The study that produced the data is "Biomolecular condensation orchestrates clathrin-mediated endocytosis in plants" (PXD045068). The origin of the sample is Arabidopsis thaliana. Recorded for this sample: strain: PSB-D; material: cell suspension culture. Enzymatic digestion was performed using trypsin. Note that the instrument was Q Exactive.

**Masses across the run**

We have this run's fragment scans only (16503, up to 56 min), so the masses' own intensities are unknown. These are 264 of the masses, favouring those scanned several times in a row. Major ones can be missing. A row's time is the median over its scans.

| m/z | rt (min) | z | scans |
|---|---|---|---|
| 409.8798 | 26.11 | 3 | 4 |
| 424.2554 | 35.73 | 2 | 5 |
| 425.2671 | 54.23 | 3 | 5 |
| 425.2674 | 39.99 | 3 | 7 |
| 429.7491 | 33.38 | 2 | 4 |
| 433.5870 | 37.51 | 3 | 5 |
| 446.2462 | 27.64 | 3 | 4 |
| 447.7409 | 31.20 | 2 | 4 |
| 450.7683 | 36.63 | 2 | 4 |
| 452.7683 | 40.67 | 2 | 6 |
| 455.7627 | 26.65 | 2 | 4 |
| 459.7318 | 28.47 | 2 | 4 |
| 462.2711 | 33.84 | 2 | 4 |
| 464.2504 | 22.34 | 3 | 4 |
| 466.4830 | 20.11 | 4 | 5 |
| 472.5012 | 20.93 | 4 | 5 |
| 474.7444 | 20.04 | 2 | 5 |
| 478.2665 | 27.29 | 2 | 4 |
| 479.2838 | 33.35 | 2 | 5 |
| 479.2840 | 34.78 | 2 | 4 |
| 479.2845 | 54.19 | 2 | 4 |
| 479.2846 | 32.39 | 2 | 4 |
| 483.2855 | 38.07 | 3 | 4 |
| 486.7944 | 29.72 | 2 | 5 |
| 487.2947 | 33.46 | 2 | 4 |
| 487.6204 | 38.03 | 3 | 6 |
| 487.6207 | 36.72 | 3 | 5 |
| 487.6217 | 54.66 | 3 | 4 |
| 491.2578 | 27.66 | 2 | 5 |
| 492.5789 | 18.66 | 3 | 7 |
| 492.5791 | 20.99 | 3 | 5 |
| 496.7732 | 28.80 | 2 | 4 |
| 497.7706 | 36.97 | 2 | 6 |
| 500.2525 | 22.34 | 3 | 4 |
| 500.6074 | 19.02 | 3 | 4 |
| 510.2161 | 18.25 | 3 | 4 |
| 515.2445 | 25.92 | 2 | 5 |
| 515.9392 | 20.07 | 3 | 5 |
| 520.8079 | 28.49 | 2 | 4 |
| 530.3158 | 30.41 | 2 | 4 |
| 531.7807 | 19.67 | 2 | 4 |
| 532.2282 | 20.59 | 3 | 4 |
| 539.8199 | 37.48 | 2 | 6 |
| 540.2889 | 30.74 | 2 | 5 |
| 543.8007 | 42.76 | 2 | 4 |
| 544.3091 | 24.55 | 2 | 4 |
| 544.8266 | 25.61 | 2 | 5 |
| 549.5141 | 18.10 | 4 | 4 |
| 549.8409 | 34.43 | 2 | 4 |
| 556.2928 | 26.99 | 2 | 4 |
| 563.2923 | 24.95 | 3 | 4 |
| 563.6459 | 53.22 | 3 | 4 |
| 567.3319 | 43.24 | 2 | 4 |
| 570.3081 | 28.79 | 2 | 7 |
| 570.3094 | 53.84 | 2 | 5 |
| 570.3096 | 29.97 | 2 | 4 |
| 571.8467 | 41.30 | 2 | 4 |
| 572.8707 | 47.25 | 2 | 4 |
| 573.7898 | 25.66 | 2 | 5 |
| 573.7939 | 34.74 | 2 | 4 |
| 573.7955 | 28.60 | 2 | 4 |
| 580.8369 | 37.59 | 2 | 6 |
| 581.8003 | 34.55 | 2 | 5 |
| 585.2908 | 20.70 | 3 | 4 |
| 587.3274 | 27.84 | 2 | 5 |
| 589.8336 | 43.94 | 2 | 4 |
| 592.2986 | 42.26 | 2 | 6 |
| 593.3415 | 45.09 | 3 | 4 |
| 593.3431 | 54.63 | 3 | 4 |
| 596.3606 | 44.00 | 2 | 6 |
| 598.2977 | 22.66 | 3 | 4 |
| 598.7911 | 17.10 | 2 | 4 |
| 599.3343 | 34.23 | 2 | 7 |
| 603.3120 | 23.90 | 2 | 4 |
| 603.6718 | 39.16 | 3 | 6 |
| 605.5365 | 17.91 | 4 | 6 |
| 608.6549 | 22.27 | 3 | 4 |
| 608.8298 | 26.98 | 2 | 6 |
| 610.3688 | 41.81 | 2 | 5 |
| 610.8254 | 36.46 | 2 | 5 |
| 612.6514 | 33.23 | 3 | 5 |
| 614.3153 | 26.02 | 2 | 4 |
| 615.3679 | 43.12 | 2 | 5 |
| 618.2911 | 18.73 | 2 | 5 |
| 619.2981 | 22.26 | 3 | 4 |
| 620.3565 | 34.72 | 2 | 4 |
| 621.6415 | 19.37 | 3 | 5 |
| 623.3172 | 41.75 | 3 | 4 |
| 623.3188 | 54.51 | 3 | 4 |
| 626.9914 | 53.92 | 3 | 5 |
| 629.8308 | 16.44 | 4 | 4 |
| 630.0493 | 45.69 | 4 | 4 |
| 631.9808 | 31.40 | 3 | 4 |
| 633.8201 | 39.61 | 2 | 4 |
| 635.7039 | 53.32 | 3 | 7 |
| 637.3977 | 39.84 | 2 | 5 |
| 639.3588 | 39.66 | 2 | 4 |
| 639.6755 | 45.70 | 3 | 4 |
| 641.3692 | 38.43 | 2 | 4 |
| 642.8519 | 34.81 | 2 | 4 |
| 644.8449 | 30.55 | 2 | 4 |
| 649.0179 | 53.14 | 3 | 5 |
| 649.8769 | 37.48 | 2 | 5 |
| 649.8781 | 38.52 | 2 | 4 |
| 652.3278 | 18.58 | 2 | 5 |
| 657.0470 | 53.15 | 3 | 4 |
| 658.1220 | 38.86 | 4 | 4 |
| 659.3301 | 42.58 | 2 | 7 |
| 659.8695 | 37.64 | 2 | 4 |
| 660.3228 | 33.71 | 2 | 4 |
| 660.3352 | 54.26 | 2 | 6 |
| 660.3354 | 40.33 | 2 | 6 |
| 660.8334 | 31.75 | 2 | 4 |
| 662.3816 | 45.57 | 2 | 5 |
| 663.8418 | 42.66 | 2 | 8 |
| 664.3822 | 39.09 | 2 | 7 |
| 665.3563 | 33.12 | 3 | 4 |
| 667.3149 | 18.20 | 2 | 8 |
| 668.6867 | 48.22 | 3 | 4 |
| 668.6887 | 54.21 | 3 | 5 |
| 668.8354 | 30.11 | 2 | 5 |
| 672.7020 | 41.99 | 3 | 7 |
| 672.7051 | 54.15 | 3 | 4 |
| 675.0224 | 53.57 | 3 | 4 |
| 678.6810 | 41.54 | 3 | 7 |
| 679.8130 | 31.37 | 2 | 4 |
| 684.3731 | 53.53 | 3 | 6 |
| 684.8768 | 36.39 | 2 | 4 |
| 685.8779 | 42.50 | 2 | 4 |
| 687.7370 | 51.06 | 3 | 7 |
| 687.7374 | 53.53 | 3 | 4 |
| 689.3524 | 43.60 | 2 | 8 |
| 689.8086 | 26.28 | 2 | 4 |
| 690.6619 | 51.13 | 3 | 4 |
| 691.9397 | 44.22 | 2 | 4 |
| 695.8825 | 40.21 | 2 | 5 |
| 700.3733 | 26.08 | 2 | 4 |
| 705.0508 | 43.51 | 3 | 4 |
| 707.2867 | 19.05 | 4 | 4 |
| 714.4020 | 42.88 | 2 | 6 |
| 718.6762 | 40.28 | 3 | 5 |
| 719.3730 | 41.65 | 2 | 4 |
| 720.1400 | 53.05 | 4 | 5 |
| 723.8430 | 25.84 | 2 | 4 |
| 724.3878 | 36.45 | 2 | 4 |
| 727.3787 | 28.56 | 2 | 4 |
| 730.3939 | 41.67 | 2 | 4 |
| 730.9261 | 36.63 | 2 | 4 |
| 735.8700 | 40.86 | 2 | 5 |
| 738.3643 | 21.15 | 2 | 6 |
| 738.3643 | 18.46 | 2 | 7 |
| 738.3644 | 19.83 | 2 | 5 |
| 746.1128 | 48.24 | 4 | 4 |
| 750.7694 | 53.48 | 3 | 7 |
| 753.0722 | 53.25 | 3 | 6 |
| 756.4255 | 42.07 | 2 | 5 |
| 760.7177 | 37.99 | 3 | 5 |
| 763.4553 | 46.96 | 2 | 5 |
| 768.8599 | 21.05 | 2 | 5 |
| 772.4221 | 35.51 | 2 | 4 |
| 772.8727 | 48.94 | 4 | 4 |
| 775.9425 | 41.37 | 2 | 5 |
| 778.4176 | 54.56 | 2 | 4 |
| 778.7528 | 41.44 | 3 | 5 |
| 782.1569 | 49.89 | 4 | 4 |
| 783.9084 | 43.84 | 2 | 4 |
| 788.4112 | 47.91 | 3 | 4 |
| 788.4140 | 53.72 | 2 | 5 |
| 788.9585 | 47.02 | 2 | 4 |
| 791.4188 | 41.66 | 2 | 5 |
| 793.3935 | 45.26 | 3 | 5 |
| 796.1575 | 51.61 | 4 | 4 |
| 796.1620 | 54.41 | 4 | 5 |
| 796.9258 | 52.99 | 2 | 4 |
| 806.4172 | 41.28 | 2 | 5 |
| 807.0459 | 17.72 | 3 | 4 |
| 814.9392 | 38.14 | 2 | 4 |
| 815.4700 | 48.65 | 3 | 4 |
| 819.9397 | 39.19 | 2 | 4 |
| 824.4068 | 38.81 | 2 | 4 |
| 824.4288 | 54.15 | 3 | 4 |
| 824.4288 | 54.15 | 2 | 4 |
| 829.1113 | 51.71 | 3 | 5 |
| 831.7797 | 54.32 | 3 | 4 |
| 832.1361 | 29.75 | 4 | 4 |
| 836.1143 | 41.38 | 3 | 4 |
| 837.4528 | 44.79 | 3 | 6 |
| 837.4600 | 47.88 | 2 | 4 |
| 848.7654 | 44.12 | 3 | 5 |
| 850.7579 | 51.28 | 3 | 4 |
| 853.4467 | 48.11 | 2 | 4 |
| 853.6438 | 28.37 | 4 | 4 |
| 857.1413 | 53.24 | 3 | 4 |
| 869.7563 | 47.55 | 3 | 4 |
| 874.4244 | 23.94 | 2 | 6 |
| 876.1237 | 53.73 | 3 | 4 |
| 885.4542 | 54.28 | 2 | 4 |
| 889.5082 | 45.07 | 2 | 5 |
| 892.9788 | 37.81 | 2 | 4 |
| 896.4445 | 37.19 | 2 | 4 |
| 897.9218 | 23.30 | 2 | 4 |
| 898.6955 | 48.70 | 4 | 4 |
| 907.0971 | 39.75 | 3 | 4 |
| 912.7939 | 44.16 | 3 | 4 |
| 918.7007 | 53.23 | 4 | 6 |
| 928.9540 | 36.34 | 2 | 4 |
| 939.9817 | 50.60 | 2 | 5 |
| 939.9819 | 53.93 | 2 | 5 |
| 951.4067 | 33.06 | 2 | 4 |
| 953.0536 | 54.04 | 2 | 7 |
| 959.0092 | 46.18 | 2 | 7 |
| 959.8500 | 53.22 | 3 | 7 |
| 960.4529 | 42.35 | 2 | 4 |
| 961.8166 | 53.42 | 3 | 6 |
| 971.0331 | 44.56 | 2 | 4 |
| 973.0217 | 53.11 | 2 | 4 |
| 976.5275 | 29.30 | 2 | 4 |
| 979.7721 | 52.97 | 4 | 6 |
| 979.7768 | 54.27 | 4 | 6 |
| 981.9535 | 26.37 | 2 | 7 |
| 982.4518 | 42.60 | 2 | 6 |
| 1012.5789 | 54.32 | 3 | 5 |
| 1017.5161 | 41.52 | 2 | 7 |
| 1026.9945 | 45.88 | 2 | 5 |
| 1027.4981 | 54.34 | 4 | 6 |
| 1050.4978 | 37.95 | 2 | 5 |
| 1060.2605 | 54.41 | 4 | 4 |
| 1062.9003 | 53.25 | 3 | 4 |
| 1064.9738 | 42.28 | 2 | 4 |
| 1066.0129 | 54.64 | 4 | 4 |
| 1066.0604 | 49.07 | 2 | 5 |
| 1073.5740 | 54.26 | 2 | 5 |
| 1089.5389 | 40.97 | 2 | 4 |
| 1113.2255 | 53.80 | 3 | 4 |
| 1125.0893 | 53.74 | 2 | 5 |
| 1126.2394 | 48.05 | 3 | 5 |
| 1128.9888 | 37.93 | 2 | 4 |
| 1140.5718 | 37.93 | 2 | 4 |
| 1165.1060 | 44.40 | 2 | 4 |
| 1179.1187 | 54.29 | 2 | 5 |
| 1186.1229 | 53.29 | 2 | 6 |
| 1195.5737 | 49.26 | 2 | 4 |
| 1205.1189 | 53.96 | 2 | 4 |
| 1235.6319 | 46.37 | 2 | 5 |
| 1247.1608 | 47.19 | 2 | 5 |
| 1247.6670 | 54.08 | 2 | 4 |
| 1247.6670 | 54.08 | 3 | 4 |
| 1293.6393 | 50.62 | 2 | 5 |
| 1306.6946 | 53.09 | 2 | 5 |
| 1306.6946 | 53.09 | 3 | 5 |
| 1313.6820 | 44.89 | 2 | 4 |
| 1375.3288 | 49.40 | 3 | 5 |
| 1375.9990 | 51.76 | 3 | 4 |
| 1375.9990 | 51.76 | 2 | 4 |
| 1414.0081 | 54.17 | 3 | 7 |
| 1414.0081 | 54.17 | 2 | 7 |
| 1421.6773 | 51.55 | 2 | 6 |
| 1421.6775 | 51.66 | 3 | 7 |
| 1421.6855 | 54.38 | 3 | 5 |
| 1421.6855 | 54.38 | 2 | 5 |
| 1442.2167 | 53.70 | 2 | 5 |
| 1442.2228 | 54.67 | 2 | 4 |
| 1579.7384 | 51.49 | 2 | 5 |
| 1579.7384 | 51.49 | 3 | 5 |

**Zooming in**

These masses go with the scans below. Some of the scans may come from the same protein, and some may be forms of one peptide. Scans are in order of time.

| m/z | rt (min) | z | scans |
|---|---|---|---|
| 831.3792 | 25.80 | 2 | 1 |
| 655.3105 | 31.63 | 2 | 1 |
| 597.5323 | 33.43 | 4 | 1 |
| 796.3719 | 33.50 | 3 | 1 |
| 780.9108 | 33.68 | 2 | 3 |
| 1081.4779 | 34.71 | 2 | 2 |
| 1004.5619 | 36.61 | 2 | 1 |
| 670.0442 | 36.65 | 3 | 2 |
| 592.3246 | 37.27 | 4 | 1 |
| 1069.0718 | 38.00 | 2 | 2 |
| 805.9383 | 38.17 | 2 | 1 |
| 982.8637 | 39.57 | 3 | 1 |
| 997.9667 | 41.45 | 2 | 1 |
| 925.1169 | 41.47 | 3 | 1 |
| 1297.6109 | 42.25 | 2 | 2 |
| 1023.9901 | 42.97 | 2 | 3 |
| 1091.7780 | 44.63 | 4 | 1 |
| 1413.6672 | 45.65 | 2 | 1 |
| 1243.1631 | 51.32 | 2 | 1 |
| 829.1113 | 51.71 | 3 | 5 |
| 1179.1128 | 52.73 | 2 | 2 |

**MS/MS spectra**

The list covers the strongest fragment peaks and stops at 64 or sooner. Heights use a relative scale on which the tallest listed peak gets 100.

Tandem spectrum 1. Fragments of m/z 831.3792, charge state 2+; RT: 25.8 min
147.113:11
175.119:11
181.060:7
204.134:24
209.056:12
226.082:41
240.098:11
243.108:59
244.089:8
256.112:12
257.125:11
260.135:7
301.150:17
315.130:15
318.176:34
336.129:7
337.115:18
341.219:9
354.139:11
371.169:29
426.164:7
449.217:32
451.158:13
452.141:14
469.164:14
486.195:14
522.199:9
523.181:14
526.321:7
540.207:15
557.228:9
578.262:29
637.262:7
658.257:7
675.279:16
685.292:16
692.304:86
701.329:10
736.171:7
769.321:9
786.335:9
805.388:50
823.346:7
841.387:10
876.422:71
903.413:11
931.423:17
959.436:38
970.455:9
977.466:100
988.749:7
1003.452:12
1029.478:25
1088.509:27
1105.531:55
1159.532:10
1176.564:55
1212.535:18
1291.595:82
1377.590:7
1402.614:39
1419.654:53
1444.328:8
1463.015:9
Assignment: NQQDAQTAINEMNGK (99%)
Annotated peaks:
y1+ 147.113
y2+ 204.134
y3+ 318.176
y4+ 449.217
y5+ 578.262
y6+ 692.304
y7+ 805.388
y8+ 876.422
y9+ 977.466
y10+ 1105.531
y11+ 1176.564
y12+ 1291.595
y13+ 1419.654
b2+ 243.108
b3+ 371.169
b4+ 486.195
b5+ 557.228
b6+ 685.292
b7+ 786.335
b9+ 970.455
y3-NH3+ 301.150
y6-NH3+ 675.279
y10-NH3+ 1088.509
y11-NH3+ 1159.532
y13-NH3+ 1402.614
y13-H2O++ 701.329
b2-NH3+ 226.082
b3-NH3+ 354.139
b4-NH3+ 469.164
b5-NH3+ 540.207
b7-NH3+ 769.321
QQ internal 257.125
QDA internal 315.130

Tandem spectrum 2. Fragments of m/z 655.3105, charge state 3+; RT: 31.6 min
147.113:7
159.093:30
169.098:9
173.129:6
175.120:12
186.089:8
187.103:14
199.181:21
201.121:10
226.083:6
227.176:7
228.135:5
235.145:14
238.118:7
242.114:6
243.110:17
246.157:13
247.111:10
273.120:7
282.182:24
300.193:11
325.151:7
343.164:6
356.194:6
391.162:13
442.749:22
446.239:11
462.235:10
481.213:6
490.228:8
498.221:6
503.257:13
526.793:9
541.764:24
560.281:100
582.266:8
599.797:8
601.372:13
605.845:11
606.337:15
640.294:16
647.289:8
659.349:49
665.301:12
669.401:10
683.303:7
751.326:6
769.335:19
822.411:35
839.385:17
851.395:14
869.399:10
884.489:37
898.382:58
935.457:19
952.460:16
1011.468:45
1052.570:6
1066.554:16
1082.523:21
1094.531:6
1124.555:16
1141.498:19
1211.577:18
Assignment: unidentified

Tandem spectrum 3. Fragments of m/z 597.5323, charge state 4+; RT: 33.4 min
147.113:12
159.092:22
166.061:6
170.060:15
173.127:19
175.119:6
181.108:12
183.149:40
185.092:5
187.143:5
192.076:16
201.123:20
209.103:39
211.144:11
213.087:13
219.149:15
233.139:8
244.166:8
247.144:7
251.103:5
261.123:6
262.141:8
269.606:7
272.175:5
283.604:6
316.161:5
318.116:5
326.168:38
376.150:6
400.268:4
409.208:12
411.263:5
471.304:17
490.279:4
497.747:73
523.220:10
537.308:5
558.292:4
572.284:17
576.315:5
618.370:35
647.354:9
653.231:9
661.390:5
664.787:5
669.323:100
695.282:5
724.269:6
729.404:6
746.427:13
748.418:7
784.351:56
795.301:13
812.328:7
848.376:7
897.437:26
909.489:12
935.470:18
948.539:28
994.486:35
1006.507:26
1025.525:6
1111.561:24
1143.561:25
Assignment: WGDSHSAAYSTLSDYQFARPK (90%)
Annotated peaks:
y1+ 147.113
y2+ 244.166
y3+ 400.268
y4+ 471.304
y5+ 618.370
y6+ 746.427
y7+ 909.489
y9+ 1111.561
b8+ 812.328
y6-NH3+ 729.404
y8-H2O+ 1006.507
Imm-W 159.092

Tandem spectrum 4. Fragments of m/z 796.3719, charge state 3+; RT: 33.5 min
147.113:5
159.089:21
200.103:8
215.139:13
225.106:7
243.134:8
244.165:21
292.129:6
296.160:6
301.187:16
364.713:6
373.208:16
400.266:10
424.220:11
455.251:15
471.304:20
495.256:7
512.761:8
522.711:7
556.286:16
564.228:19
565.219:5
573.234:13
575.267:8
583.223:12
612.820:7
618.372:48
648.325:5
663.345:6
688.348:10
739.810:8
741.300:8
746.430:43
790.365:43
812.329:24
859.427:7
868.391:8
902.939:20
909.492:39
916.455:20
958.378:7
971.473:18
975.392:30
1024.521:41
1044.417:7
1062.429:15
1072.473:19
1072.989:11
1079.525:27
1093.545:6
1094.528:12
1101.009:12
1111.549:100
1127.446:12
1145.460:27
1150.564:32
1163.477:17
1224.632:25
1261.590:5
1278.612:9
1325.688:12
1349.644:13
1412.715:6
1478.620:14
The same neutral mass as scan 3, at another charge and at about the same time. The peaks in common include scan 3's y1+, y2+, y3+, y4+, y5+, y6+, y7+ and y9+.
Assignment: WGDSHSAAYSTLSDYQFARPK (99%)
Annotated peaks:
y1+ 147.113
y2+ 244.165
y3+ 400.266
y4+ 471.304
y5+ 618.372
y6+ 746.430
y7+ 909.492
y7++ 455.251
y8+ 1024.521
y8++ 512.761
y9+ 1111.549
y9++ 556.286
y10+ 1224.632
y10++ 612.820
y11+ 1325.688
y11++ 663.345
y12+ 1412.715
y15++ 859.427
y16++ 902.939
y17++ 971.473
y20++ 1101.009
b5+ 583.223
b7+ 741.300
b8+ 812.329
b9+ 975.392
b10+ 1062.429
b11+ 1163.477
b14+ 1478.620
b14++ 739.810
b19++ 1072.473
y9-H2O+ 1093.545
y9-NH3+ 1094.528
b5-H2O+ 565.219
b10-H2O+ 1044.417
b10-H2O++ 522.711
b11-H2O+ 1145.460
b11-H2O++ 573.234
precursor-H2O+++ 790.365
TL internal 215.139
YQ internal 292.129
Imm-W 159.089

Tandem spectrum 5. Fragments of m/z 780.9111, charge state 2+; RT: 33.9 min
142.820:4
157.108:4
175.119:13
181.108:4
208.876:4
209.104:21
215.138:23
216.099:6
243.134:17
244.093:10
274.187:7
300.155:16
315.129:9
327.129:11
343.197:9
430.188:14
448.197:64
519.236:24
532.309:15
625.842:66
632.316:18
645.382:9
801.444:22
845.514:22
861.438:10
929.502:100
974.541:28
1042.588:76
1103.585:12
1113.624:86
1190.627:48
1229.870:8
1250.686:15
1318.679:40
Assignment: YFHALGAGVIEEVR (99%)
Annotated peaks:
y1+ 175.119
y2+ 274.187
y7+ 801.444
y9+ 929.502
y10+ 1042.588
y11+ 1113.624
y12+ 1250.686
y12++ 625.842
b3+ 448.197
b4+ 519.236
b5+ 632.316
y1-H2O+ 157.108
b3-H2O+ 430.188
HA-CO internal 181.108
HA internal 209.104
Likely also present: LEGASEESLLSQGLK, charge 2, m/z 780.91; its peaks: b2+ 243.134, b3+ 300.155, y5+ 532.309, y10+ 1103.585, y11+ 1190.627, y13+ 1318.679

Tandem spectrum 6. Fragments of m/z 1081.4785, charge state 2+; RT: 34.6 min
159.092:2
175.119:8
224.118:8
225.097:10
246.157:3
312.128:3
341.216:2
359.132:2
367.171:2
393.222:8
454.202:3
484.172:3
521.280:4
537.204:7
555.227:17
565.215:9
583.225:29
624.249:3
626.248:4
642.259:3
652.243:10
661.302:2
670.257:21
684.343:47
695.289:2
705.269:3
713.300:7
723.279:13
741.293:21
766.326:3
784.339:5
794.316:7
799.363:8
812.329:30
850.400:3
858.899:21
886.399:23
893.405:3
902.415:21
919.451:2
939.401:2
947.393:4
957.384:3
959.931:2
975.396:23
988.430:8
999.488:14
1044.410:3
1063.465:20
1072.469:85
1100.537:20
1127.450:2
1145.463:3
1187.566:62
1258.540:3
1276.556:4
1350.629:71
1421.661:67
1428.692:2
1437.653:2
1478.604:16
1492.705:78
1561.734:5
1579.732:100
Against scan 4, this peptide measures about 225.15 Da lighter. The peaks in common include that scan's b5+, b7+, b8+, b9+ and b14+. Shifted by that mass: scan 4's y3+ to 175.119 (y1+ here), y4+ to 246.157 (y2+ here), y5+ to 393.222 (y3+ here), y6+ to 521.280 (y4+ here), y7+ to 684.343 (y5+ here).
Assignment: WGDSHSAAYSTLSDYQFAR (99%)
Annotated peaks:
y1+ 175.119
y2+ 246.157
y3+ 393.222
y4+ 521.280
y5+ 684.343
y6+ 799.363
y7+ 886.399
y8+ 999.488
y9+ 1100.537
y10+ 1187.566
y11+ 1350.629
y12+ 1421.661
y13+ 1492.705
y14+ 1579.732
y15++ 858.899
y16++ 902.415
y17++ 959.931
y18++ 988.430
b3+ 359.132
b5+ 583.225
b6+ 670.257
b7+ 741.293
b8+ 812.329
b9+ 975.396
b12+ 1276.556
b14+ 1478.604
y14-H2O+ 1561.734
y16-H2O++ 893.405
b5-H2O+ 565.215
b6-H2O+ 652.243
b7-H2O+ 723.279
b8-H2O+ 794.316
b9-H2O+ 957.384
b10-H2O+ 1044.410
b11-H2O+ 1145.463
b12-H2O+ 1258.540
a5+ 555.227
a6+ 642.259
a7+ 713.300
a8+ 784.339
a9+ 947.393
precursor-H2O++ 1072.469
SH internal 225.097
SHS internal 312.128
HSAA internal 367.171
Imm-W 159.092

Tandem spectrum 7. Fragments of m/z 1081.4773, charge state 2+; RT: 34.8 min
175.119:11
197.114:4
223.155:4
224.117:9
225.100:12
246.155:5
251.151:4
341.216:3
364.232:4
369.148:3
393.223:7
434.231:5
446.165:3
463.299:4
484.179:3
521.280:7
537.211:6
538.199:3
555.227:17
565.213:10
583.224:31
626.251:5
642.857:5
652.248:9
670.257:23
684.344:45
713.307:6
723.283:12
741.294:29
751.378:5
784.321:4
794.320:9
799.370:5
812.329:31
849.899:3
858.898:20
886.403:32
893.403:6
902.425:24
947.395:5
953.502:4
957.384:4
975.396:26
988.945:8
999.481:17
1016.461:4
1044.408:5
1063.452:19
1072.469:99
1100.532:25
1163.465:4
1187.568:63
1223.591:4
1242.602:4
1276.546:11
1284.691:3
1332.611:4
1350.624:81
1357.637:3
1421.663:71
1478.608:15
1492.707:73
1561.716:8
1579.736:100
The same precursor as scan 6 and at about the same time. The peaks in common include that scan's y9+, y10+, y11+, y12+, y13+, y14+, y15++ and y16++.
Assignment: WGDSHSAAYSTLSDYQFAR (98%)
Annotated peaks:
y1+ 175.119
y2+ 246.155
y3+ 393.223
y4+ 521.280
y5+ 684.344
y6+ 799.370
y7+ 886.403
y8+ 999.481
y9+ 1100.532
y10+ 1187.568
y11+ 1350.624
y12+ 1421.663
y13+ 1492.707
y14+ 1579.736
y15++ 858.898
y16++ 902.425
b4+ 446.165
b5+ 583.224
b6+ 670.257
b7+ 741.294
b8+ 812.329
b9+ 975.396
b11+ 1163.465
b12+ 1276.546
b14+ 1478.608
y11-H2O+ 1332.611
y14-H2O+ 1561.716
y15-H2O++ 849.899
y16-H2O++ 893.403
b5-H2O+ 565.213
b6-H2O+ 652.248
b7-H2O+ 723.283
b8-H2O+ 794.320
b9-H2O+ 957.384
b10-H2O+ 1044.408
a5+ 555.227
a9+ 947.395
precursor-H2O++ 1072.469
SH internal 225.100

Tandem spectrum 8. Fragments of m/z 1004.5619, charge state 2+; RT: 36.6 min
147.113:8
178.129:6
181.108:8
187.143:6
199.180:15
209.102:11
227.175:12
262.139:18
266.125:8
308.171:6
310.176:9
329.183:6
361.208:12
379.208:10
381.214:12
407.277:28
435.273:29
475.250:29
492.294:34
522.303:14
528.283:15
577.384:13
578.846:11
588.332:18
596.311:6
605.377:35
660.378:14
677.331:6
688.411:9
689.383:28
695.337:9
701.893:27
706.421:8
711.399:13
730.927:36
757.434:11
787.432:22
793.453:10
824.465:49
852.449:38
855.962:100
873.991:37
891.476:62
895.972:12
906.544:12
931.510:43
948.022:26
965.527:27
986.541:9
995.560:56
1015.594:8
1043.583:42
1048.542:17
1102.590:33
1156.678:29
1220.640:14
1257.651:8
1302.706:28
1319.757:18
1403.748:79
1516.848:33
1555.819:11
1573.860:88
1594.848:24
Assignment: ILAHGITSLHLYTLNVDK (99%)
Annotated peaks:
y1+ 147.113
y2+ 262.139
y3+ 361.208
y4+ 475.250
y5+ 588.332
y6+ 689.383
y7+ 852.449
y8+ 965.527
y9+ 1102.590
y11+ 1302.706
y12+ 1403.748
y13+ 1516.848
y14+ 1573.860
y14++ 787.432
y15++ 855.962
y16++ 891.476
y17++ 948.022
b2+ 227.175
b4+ 435.273
b5+ 492.294
b6+ 605.377
b7+ 706.421
b8+ 793.453
b9+ 906.544
b10++ 522.303
b11+ 1156.678
b11++ 578.846
b12+ 1319.757
b12++ 660.378
b15++ 824.465
b16++ 873.991
b17++ 931.510
b7-H2O+ 688.411
b13-H2O++ 701.893
a2+ 199.180
a4+ 407.277
a6+ 577.384
precursor-H2O++ 995.560
AH-CO internal 181.108
AH internal 209.102
AHG internal 266.125
HGI internal 308.171
TLN internal 329.183
LAHG internal 379.208

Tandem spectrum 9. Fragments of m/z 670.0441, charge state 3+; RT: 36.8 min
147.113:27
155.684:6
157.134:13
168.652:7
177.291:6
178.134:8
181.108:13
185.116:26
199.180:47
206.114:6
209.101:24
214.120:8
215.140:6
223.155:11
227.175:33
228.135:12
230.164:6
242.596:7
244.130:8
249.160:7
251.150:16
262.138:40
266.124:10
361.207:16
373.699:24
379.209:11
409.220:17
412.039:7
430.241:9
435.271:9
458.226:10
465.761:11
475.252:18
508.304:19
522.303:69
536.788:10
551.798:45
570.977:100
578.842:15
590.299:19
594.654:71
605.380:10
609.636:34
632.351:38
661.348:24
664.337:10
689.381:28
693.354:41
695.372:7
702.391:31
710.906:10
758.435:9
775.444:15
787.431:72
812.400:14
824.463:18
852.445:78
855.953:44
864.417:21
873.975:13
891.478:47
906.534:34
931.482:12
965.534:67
The same neutral mass as scan 8, in a different charge state and at about the same time. Recurring here: that scan's y3+, y4+, y6+, y7+, y8+, y14++, y15++ and y16++.
Assignment: ILAHGITSLHLYTLNVDK (99%)
Annotated peaks:
y1+ 147.113
y2+ 262.138
y3+ 361.207
y3++ 181.108
y4+ 475.252
y6+ 689.381
y7+ 852.445
y8+ 965.534
y9++ 551.798
y14++ 787.431
y15++ 855.953
y15+++ 570.977
y16++ 891.478
y16+++ 594.654
y17+++ 632.351
b2+ 227.175
b4+ 435.271
b6+ 605.380
b9+ 906.534
b10++ 522.303
b11++ 578.842
b13++ 710.906
b15++ 824.463
y2-H2O+ 244.130
y4-NH3+ 458.226
b8-H2O+ 775.444
b14-H2O++ 758.435
a2+ 199.180
AH internal 209.101
NV internal 214.120
IT internal 215.140
LH-CO internal 223.155
LN internal 228.135
LH internal 251.150
AHG internal 266.124
LAHG internal 379.209
HGIT internal 409.220

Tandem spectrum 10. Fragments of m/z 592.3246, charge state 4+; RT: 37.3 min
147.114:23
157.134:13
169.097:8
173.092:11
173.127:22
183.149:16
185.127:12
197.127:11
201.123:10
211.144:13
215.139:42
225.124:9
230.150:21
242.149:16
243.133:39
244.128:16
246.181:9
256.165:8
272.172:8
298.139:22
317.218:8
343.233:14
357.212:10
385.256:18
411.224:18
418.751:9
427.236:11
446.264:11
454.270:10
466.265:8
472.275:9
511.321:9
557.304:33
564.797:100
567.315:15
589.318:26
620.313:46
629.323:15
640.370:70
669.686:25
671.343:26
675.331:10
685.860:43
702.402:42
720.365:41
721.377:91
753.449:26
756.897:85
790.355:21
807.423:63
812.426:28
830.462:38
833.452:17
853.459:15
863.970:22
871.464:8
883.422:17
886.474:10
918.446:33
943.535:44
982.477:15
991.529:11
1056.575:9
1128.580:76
Assignment: TKIPAELTAALEPIKDNDEAVK (99%)
Annotated peaks:
y1+ 147.114
y2+ 246.181
y3+ 317.218
y4+ 446.264
y6+ 675.331
y7+ 790.355
y8+ 918.446
y10+ 1128.580
y10++ 564.797
y11++ 629.323
y12++ 685.860
y13++ 721.377
y14++ 756.897
y15++ 807.423
y16++ 863.970
b2+ 230.150
b3+ 343.233
b5+ 511.321
b5++ 256.165
b6+ 640.370
b7+ 753.449
y11-H2O++ 620.313
b8-H2O++ 418.751
b9-H2O++ 454.270
AL-CO internal 157.134
PA internal 169.097
TA internal 173.092
IP-CO internal 183.149
AL internal 185.127
LT-H2O internal 197.127
IP internal 211.144
LT internal 215.139
EL-H2O internal 225.124
EL internal 243.133
KD internal 244.128
PAE internal 298.139
IKD internal 357.212
IPAE internal 411.224

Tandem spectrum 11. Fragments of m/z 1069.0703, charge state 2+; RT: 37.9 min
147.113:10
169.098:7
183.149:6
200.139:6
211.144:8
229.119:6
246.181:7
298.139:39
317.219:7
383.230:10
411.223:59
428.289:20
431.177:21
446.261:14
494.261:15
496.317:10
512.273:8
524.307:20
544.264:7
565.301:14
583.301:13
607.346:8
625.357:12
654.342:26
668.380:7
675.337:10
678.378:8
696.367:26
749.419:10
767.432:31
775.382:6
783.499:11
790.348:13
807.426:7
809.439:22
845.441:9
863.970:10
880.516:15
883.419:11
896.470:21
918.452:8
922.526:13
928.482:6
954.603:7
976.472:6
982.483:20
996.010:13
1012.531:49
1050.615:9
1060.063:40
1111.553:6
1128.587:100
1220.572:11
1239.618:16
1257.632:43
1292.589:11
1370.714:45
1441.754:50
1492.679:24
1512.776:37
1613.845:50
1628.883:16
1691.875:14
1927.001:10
Relative to scan 10, this peptide measures about 229.14 Da lighter. The peaks in common include scan 10's y3+, y4+, y6+, y7+, y8+, y10+, y15++ and y16++. Moved by the same mass: that scan's b6+ to 411.223 (b4+ here), b7+ to 524.307 (b5+ here).
Assignment: IPAELTAALEPIKDNDEAVK (99%)
Annotated peaks:
y1+ 147.113
y2+ 246.181
y3+ 317.219
y4+ 446.261
y6+ 675.337
y7+ 790.348
y8+ 918.452
y10+ 1128.587
y11+ 1257.632
y12+ 1370.714
y13+ 1441.754
y14+ 1512.776
y15+ 1613.845
y15++ 807.426
y16++ 863.970
y17++ 928.482
y18+ 1927.001
y19++ 1012.531
b2+ 211.144
b4+ 411.223
b5+ 524.307
b6+ 625.357
b8+ 767.432
b9+ 880.516
b16+ 1691.875
b19++ 996.010
y5-NH3+ 544.264
y10-NH3+ 1111.553
y11-H2O+ 1239.618
b6-H2O+ 607.346
b7-H2O+ 678.378
b8-H2O+ 749.419
a2+ 183.149
a4+ 383.230
precursor-H2O++ 1060.063
PA internal 169.098
PAE internal 298.139
PAELT internal 512.273

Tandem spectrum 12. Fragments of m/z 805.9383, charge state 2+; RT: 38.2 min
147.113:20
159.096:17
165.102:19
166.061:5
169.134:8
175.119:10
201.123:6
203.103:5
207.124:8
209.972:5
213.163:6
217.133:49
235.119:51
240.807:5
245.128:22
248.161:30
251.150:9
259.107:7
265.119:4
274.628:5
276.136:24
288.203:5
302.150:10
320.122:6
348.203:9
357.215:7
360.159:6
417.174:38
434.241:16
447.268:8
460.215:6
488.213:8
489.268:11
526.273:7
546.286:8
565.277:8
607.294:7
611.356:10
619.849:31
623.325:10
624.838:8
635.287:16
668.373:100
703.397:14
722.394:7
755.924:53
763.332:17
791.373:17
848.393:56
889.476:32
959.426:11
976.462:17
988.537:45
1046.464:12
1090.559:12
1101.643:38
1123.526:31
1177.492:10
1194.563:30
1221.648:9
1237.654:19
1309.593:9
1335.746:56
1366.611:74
Assignment: FQPHLVWTLDQVK (99%)
Annotated peaks:
y1+ 147.113
y4+ 489.268
y6+ 703.397
y7+ 889.476
y8+ 988.537
y9+ 1101.643
y10++ 619.849
y11+ 1335.746
y11++ 668.373
b2+ 276.136
b5+ 623.325
b6+ 722.394
b10+ 1237.654
y3-NH3+ 357.215
y10-NH3+ 1221.648
b2-NH3+ 259.107
PHL internal 348.203
PHLV internal 447.268

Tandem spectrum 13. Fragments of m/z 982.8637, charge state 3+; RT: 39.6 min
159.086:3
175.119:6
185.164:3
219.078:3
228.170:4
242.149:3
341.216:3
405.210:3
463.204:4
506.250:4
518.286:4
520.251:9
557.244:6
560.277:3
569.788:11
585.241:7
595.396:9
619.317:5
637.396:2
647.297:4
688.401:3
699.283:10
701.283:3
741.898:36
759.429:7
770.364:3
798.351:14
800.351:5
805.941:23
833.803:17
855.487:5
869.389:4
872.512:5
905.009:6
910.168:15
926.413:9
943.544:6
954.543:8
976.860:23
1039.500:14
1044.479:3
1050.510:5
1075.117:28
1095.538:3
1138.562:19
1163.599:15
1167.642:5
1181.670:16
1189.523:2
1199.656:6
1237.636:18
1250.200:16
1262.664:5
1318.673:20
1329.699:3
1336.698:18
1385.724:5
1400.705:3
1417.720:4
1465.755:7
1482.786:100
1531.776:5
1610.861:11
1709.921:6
Assignment: SMTQHNVGALVVVKPGEQQALAGIITER (99%)
Annotated peaks:
y1+ 175.119
y3+ 405.210
y4+ 518.286
y6+ 688.401
y7+ 759.429
y8+ 872.512
y9+ 943.544
y11+ 1199.656
y13+ 1385.724
y14+ 1482.786
y14++ 741.898
y15+ 1610.861
y15++ 805.941
y16+ 1709.921
y16++ 855.487
y17++ 905.009
y18++ 954.543
y21++ 1075.117
y23++ 1181.670
y24++ 1250.200
y26+++ 910.168
b2+ 219.078
b5+ 585.241
b6+ 699.283
b7+ 798.351
b9+ 926.413
b10+ 1039.500
b10++ 520.251
b11+ 1138.562
b11++ 569.788
b12+ 1237.636
b12++ 619.317
b13+ 1336.698
y14-NH3+ 1465.755
b13-H2O+ 1318.673
b25-H2O++ 1262.664
a5+ 557.244
precursor-H2O+++ 976.860
VK internal 228.170
GAL internal 242.149
VGAL internal 341.216

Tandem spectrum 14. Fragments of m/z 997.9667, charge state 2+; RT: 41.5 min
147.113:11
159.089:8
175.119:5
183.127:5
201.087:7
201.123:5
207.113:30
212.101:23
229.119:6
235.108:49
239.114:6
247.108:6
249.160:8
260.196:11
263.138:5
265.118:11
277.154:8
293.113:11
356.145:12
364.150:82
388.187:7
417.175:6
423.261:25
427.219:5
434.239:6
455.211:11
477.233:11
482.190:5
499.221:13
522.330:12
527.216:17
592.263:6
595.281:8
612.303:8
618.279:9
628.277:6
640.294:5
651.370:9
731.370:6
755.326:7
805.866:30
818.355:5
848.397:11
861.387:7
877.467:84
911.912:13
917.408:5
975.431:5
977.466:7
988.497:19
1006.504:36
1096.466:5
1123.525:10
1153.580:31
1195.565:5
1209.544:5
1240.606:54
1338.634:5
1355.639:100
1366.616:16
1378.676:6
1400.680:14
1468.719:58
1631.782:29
Assignment: YAEYLDSFEPEEVYLK (99%)
Annotated peaks:
y1+ 147.113
y2+ 260.196
y3+ 423.261
y4+ 522.330
y5+ 651.370
y7+ 877.467
y8+ 1006.504
y9+ 1153.580
y10+ 1240.606
y11+ 1355.639
y12+ 1468.719
y13+ 1631.782
b2+ 235.108
b3+ 364.150
b4+ 527.216
b5+ 640.294
b6+ 755.326
y8-H2O+ 988.497
a2+ 207.113
a4+ 499.221
a5+ 612.303
AE internal 201.087
LD-CO internal 201.123
LD internal 229.119
YL-CO internal 249.160
VY internal 263.138
EY-CO internal 265.118
YL internal 277.154
EY internal 293.113
EPE internal 356.145
PEEV internal 455.211
AEYL internal 477.233
PEEVY internal 618.279

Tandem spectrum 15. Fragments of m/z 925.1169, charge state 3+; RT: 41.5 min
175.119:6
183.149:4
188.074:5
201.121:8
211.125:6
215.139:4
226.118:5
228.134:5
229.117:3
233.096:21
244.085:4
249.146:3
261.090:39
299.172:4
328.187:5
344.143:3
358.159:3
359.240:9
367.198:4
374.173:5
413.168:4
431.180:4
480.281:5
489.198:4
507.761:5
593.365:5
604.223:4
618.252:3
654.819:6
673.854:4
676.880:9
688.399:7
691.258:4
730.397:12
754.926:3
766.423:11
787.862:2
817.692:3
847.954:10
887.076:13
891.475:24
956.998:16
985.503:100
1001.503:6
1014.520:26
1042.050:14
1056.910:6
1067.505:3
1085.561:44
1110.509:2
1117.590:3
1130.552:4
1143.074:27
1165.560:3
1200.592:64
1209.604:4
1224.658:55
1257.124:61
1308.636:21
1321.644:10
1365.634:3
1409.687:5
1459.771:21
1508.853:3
Assignment: MEIDDSIGMSGEGVKPLPNDITDALR (99%)
Annotated peaks:
y1+ 175.119
y3+ 359.240
y6+ 688.399
y9+ 1014.520
y9++ 507.761
y11+ 1224.658
y12++ 676.880
y14+ 1508.853
y14++ 754.926
y16++ 847.954
y17++ 891.475
y18++ 956.998
y19++ 985.503
y20++ 1042.050
y21++ 1085.561
y22++ 1143.074
y23++ 1200.592
y24++ 1257.124
y25++ 1321.644
b2+ 261.090
b3+ 374.173
b4+ 489.198
b5+ 604.223
b6+ 691.258
a2+ 233.096
SI internal 201.121
IT internal 215.139
ID internal 229.117
IDD internal 344.143
EID internal 358.159
IDDS internal 431.180

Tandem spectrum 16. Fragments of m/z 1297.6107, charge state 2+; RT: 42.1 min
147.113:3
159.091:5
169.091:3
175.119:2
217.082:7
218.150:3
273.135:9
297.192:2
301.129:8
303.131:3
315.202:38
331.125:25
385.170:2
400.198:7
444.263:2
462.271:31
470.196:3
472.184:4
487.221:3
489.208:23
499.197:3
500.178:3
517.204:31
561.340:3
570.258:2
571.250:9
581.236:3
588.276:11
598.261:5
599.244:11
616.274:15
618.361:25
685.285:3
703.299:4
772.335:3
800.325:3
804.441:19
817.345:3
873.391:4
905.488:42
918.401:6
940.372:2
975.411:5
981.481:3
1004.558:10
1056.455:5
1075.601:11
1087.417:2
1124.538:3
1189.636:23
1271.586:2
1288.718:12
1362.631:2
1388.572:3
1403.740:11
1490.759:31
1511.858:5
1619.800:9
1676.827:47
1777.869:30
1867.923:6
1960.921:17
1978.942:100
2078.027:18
Assignment: SENWVSNTGESDVNAVTWGVFPAK (99%)
Annotated peaks:
y1+ 147.113
y2+ 218.150
y3+ 315.202
y4+ 462.271
y5+ 561.340
y6+ 618.361
y7+ 804.441
y8+ 905.488
y9+ 1004.558
y10+ 1075.601
y11+ 1189.636
y13+ 1403.740
y14+ 1490.759
y15+ 1619.800
y16+ 1676.827
y17+ 1777.869
y19+ 1978.942
y20+ 2078.027
b2+ 217.082
b3+ 331.125
b4+ 517.204
b5+ 616.274
b6+ 703.299
b7+ 817.345
b8+ 918.401
b9+ 975.411
y3-H2O+ 297.192
y4-H2O+ 444.263
b4-H2O+ 499.197
b4-NH3+ 500.178
b5-H2O+ 598.261
b5-NH3+ 599.244
b7-NH3+ 800.325
b13-NH3+ 1388.572
a3+ 303.131
a4+ 489.208
a5+ 588.276
NW-CO internal 273.135
NW internal 301.129
NWV internal 400.198
Imm-W 159.091

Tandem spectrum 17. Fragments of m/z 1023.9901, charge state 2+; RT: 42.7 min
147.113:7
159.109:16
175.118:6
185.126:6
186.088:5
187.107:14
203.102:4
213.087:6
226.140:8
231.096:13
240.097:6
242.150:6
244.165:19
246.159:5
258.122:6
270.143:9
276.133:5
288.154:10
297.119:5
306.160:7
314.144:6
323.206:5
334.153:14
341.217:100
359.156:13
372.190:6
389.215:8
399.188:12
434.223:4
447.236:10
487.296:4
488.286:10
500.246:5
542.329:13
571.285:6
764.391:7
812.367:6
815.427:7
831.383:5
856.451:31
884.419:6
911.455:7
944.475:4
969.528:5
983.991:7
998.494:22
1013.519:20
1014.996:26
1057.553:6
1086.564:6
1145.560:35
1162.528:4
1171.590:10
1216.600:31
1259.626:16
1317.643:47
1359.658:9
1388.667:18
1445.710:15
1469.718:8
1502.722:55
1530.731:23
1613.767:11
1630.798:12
Assignment: SVTEQGQTAFSFEFFPPK (99%)
Annotated peaks:
y1+ 147.113
y2+ 244.165
y3+ 341.217
y4+ 488.286
y6+ 764.391
y7+ 911.455
y8+ 998.494
y9+ 1145.560
y10+ 1216.600
y11+ 1317.643
y12+ 1445.710
y13+ 1502.722
y14+ 1630.798
b2+ 187.107
b3+ 288.154
b8+ 831.383
y3-H2O+ 323.206
y14-NH3+ 1613.767
b3-H2O+ 270.143
b4-H2O+ 399.188
b9-H2O+ 884.419
precursor-H2O++ 1014.996
QG internal 186.088
TE-CO internal 203.102
TE-H2O internal 213.087
TE internal 231.096
QGQ internal 314.144
TEQ internal 359.156

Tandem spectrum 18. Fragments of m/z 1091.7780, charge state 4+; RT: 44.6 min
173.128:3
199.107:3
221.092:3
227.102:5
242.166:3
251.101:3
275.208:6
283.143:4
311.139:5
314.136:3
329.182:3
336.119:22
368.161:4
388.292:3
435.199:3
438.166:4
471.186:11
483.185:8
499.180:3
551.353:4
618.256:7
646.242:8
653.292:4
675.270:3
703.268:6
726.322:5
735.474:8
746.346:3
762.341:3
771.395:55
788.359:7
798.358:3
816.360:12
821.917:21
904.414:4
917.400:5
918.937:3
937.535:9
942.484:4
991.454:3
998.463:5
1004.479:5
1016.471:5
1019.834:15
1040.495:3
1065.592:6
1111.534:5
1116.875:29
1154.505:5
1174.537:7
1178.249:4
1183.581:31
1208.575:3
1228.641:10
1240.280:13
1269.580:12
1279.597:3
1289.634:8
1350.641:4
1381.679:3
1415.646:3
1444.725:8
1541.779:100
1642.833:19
Assignment: YGDYFGITVAGYPEAHPDVIEADGLATPESYQSDLAYLKK (99%)
Annotated peaks:
y2+ 275.208
y3+ 388.292
y4+ 551.353
y6+ 735.474
y8+ 937.535
y9+ 1065.592
y10+ 1228.641
y12+ 1444.725
y13+ 1541.779
y13++ 771.395
y14+ 1642.833
y14++ 821.917
y17++ 942.484
y28+++ 1019.834
y31+++ 1116.875
y33+++ 1183.581
y35+++ 1240.280
b2+ 221.092
b3+ 336.119
b4+ 499.180
b5+ 646.242
b6+ 703.268
b7+ 816.360
b8+ 917.400
b9+ 1016.471
b24++ 1269.580
b9-H2O+ 998.463
b22-H2O++ 1174.537
a4+ 471.186
a5+ 618.256
a6+ 675.270
a7+ 788.359
TP internal 199.107
PE internal 227.102
SY internal 251.101
YF-CO internal 283.143
YF internal 311.139
PES internal 314.136
TVAG internal 329.182
YFG internal 368.161
PEAH internal 435.199
GDYF internal 483.185

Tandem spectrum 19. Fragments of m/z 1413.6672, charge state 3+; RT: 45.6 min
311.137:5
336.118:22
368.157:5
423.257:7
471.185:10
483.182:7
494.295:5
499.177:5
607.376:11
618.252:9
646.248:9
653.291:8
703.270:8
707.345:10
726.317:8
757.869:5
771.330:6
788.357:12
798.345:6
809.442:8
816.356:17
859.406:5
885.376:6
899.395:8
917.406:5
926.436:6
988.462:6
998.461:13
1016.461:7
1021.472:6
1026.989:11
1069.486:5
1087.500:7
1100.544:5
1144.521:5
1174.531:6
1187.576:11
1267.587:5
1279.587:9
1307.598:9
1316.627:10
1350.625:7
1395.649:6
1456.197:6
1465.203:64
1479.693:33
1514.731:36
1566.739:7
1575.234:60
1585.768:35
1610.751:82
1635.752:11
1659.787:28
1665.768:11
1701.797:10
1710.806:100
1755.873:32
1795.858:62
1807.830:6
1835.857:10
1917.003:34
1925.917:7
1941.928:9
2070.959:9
Assignment: YGDYFGITVAGYPEAHPDVIEADGLATPESYQSDLAYLK with an M+3 precursor (99%)
Annotated peaks:
y3+ 423.257
y4+ 494.295
y5+ 607.376
y7+ 809.442
y9+ 1100.544
y10+ 1187.576
y11+ 1316.627
y12++ 707.345
y13+ 1514.731
y13++ 757.869
y14+ 1585.768
y16+ 1755.873
y18+ 1941.928
y19+ 2070.959
y27++ 1465.203
y29++ 1575.234
y30++ 1610.751
y32++ 1710.806
y34++ 1795.858
b3+ 336.118
b4+ 499.177
b5+ 646.248
b6+ 703.270
b7+ 816.356
b8+ 917.406
b9+ 1016.461
b10+ 1087.500
b11+ 1144.521
b12+ 1307.598
y12-H2O+ 1395.649
y19-H2O++ 1026.989
y27-H2O++ 1456.197
y29-NH3++ 1566.739
y32-H2O++ 1701.797
b7-H2O+ 798.345
b8-H2O+ 899.395
b9-H2O+ 998.461
b10-H2O+ 1069.486
b22-H2O++ 1174.531
a4+ 471.185
a5+ 618.252
a7+ 788.357
a12+ 1279.587
YF internal 311.137
YFG internal 368.157
GDYF internal 483.182

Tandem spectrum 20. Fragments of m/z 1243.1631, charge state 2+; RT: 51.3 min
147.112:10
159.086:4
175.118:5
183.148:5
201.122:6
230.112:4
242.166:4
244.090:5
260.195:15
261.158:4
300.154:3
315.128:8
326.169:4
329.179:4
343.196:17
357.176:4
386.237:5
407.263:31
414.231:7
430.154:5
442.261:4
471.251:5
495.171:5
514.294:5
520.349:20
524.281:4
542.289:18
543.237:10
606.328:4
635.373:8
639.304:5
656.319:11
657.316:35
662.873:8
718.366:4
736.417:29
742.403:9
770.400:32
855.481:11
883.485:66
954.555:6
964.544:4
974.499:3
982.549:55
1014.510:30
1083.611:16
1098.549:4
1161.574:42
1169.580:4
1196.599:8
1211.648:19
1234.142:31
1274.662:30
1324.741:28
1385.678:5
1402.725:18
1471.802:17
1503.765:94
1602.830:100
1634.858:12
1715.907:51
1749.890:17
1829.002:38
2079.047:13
Assignment: KVDAGADLIVTQLFYDTDIFLK (99%)
Annotated peaks:
y1+ 147.112
y2+ 260.195
y3+ 407.263
y4+ 520.349
y5+ 635.373
y6+ 736.417
y8+ 1014.510
y9+ 1161.574
y10+ 1274.662
y11+ 1402.725
y12+ 1503.765
y13+ 1602.830
y14+ 1715.907
y15+ 1829.002
b3+ 343.196
b4+ 414.231
b5+ 471.251
b6+ 542.289
b7+ 657.316
b8+ 770.400
b9+ 883.485
b10+ 982.549
b11+ 1083.611
b12+ 1211.648
b12++ 606.328
b13+ 1324.741
b13++ 662.873
b14+ 1471.802
b15+ 1634.858
b16+ 1749.890
b19+ 2079.047
y11-NH3+ 1385.678
b3-NH3+ 326.169
b6-H2O+ 524.281
b7-H2O+ 639.304
b10-H2O+ 964.544
a4+ 386.237
a6+ 514.294
a8+ 742.403
a10+ 954.555
precursor-H2O++ 1234.142
VT internal 201.122
TQ internal 230.112
DAG internal 244.090
LF internal 261.158
ADL internal 300.154
DAGA internal 315.128
VTQ internal 329.179
GADL internal 357.176
IVTQ internal 442.261
YDTD internal 495.171

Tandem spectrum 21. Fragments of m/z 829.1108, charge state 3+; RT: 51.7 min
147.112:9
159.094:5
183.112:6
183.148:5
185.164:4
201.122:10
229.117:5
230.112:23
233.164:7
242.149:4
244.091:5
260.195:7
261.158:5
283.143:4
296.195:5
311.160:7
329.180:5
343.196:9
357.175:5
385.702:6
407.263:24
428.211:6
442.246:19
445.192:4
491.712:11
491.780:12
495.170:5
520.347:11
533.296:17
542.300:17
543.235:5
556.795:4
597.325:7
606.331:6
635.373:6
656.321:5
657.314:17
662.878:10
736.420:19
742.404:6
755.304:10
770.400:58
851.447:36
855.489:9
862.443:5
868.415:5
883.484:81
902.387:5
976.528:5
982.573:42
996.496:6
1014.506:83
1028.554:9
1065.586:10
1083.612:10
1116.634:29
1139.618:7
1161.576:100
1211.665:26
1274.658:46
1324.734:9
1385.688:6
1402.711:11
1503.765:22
The same neutral mass as scan 20, at another charge and at about the same time. Shared peaks include scan 20's y4+, y5+, y6+, y8+, y9+, y10+, y11+ and y12+.
Assignment: KVDAGADLIVTQLFYDTDIFLK (99%)
Annotated peaks:
y1+ 147.112
y2+ 260.195
y3+ 407.263
y4+ 520.347
y5+ 635.373
y6+ 736.420
y7+ 851.447
y8+ 1014.506
y9+ 1161.576
y10+ 1274.658
y11+ 1402.711
y12+ 1503.765
b3+ 343.196
b7+ 657.314
b8+ 770.400
b8++ 385.702
b9+ 883.484
b9++ 442.246
b10++ 491.780
b12+ 1211.665
b12++ 606.331
b13+ 1324.734
b13++ 662.878
y8-H2O+ 996.496
y11-NH3+ 1385.688
b11-H2O+ 1065.586
b11-H2O++ 533.296
b12-H2O++ 597.325
a8+ 742.404
a9+ 855.489
VT-H2O internal 183.112
VT internal 201.122
DL internal 229.117
TQ internal 230.112
LF-CO internal 233.164
QL internal 242.149
DAG internal 244.091
LF internal 261.158
VTQ internal 329.180
GADL internal 357.175
DTDI internal 445.192
YDTD internal 495.170

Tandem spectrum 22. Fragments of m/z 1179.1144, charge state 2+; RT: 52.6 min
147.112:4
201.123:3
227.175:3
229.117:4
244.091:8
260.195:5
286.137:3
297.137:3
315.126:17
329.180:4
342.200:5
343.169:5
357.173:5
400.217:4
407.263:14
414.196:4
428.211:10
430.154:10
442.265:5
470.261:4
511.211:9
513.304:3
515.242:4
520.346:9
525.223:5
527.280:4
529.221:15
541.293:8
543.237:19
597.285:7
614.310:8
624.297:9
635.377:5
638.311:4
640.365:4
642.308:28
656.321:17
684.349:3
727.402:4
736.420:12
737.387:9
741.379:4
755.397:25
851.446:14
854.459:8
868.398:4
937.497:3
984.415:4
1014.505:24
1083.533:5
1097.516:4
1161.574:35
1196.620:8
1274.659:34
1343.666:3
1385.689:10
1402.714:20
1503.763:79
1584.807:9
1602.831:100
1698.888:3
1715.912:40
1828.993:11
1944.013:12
Relative to scan 21, this peptide measures about 128.10 Da lighter. The peaks in common include scan 21's y5+, y6+, y7+, y8+, y9+, y10+, y11+ and y12+. Moved by the same mass: scan 21's b7+ to 529.221 (b6+ here), b8+ to 642.308 (b7+ here).
Assignment: VDAGADLIVTQLFYDTDIFLK (99%)
Annotated peaks:
y1+ 147.112
y2+ 260.195
y3+ 407.263
y4+ 520.346
y5+ 635.377
y6+ 736.420
y7+ 851.446
y8+ 1014.505
y9+ 1161.574
y10+ 1274.659
y11+ 1402.714
y12+ 1503.763
y13+ 1602.831
y14+ 1715.912
y15+ 1828.993
y16+ 1944.013
b3+ 286.137
b5+ 414.196
b6+ 529.221
b7+ 642.308
b9+ 854.459
y11-NH3+ 1385.689
y13-H2O+ 1584.807
y14-NH3+ 1698.888
b6-H2O+ 511.211
b7-H2O+ 624.297
b10-H2O+ 937.497
a7+ 614.310
VT internal 201.123
LI internal 227.175
DL internal 229.117
DAG internal 244.091
DAGA internal 315.126
VTQ internal 329.180
DLI internal 342.200
GADL internal 357.173
IVTQ internal 442.265

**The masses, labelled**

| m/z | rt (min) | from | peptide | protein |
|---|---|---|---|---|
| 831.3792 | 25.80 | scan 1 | NQQDAQTAINEMNGK | UBP1C (or a close relative) |
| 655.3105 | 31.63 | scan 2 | unassigned | - |
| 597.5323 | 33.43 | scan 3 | WGDSHSAAYSTLSDYQFARPK | MTHFR1 |
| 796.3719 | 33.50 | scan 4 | WGDSHSAAYSTLSDYQFARPK | MTHFR1 |
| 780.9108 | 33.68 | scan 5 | YFHALGAGVIEEVR | UBP1C |
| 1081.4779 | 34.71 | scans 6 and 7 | WGDSHSAAYSTLSDYQFAR | MTHFR1 |
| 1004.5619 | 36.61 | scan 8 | ILAHGITSLHLYTLNVDK | MTHFR1 |
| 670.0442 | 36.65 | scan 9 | ILAHGITSLHLYTLNVDK | MTHFR1 |
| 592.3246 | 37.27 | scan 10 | TKIPAELTAALEPIKDNDEAVK | MTHFR1 |
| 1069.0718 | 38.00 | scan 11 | IPAELTAALEPIKDNDEAVK | MTHFR1 |
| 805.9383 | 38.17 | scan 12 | FQPHLVWTLDQVK | STR1 |
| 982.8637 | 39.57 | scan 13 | SMTQHNVGALVVVKPGEQQALAGIITER | chorismate mutase (A0A7G2FDR8) |
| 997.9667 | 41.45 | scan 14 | YAEYLDSFEPEEVYLK | SDH5 |
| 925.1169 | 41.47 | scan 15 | MEIDDSIGMSGEGVKPLPNDITDALR | SDH5 |
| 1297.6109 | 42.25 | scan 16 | SENWVSNTGESDVNAVTWGVFPAK | MTHFR1 |
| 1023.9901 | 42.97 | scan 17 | SVTEQGQTAFSFEFFPPK | MTHFR1 |
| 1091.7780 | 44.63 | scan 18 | YGDYFGITVAGYPEAHPDVIEADGLATPESYQSDLAYLKK | MTHFR1 |
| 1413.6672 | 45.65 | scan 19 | YGDYFGITVAGYPEAHPDVIEADGLATPESYQSDLAYLK with an M+3 precursor | MTHFR1 |
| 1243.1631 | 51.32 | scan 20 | KVDAGADLIVTQLFYDTDIFLK | MTHFR1 |
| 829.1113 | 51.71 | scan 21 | KVDAGADLIVTQLFYDTDIFLK | MTHFR1 |
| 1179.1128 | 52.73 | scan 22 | VDAGADLIVTQLFYDTDIFLK | MTHFR1 |

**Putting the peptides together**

- Scans 1 and 5: 2 peptides of Oligouridylate-binding protein 1C (UBP1C, Q9LJH8). These scans cover residues 194-208 and 284-297 of its 427 residues. 1 of the peptides could also come from a close relative.
- Scans 3, 4, 6, 7, 8, 9, 10, 11, 16, 17, 18, 19, 20, 21 and 22: 11 peptides of Methylenetetrahydrofolate reductase (NADH) 1 (MTHFR1, Q9SE60). These scans cover residues 9-26, 142-203, 239-260, 274-291, 354-374 and 500-523 of its 592 residues.
- Scans 14 and 15: 2 peptides of Succinate dehydrogenase subunit 5, mitochondrial (SDH5, Q9SX77). These scans cover residues 166-191 and 197-212 of its 257 residues.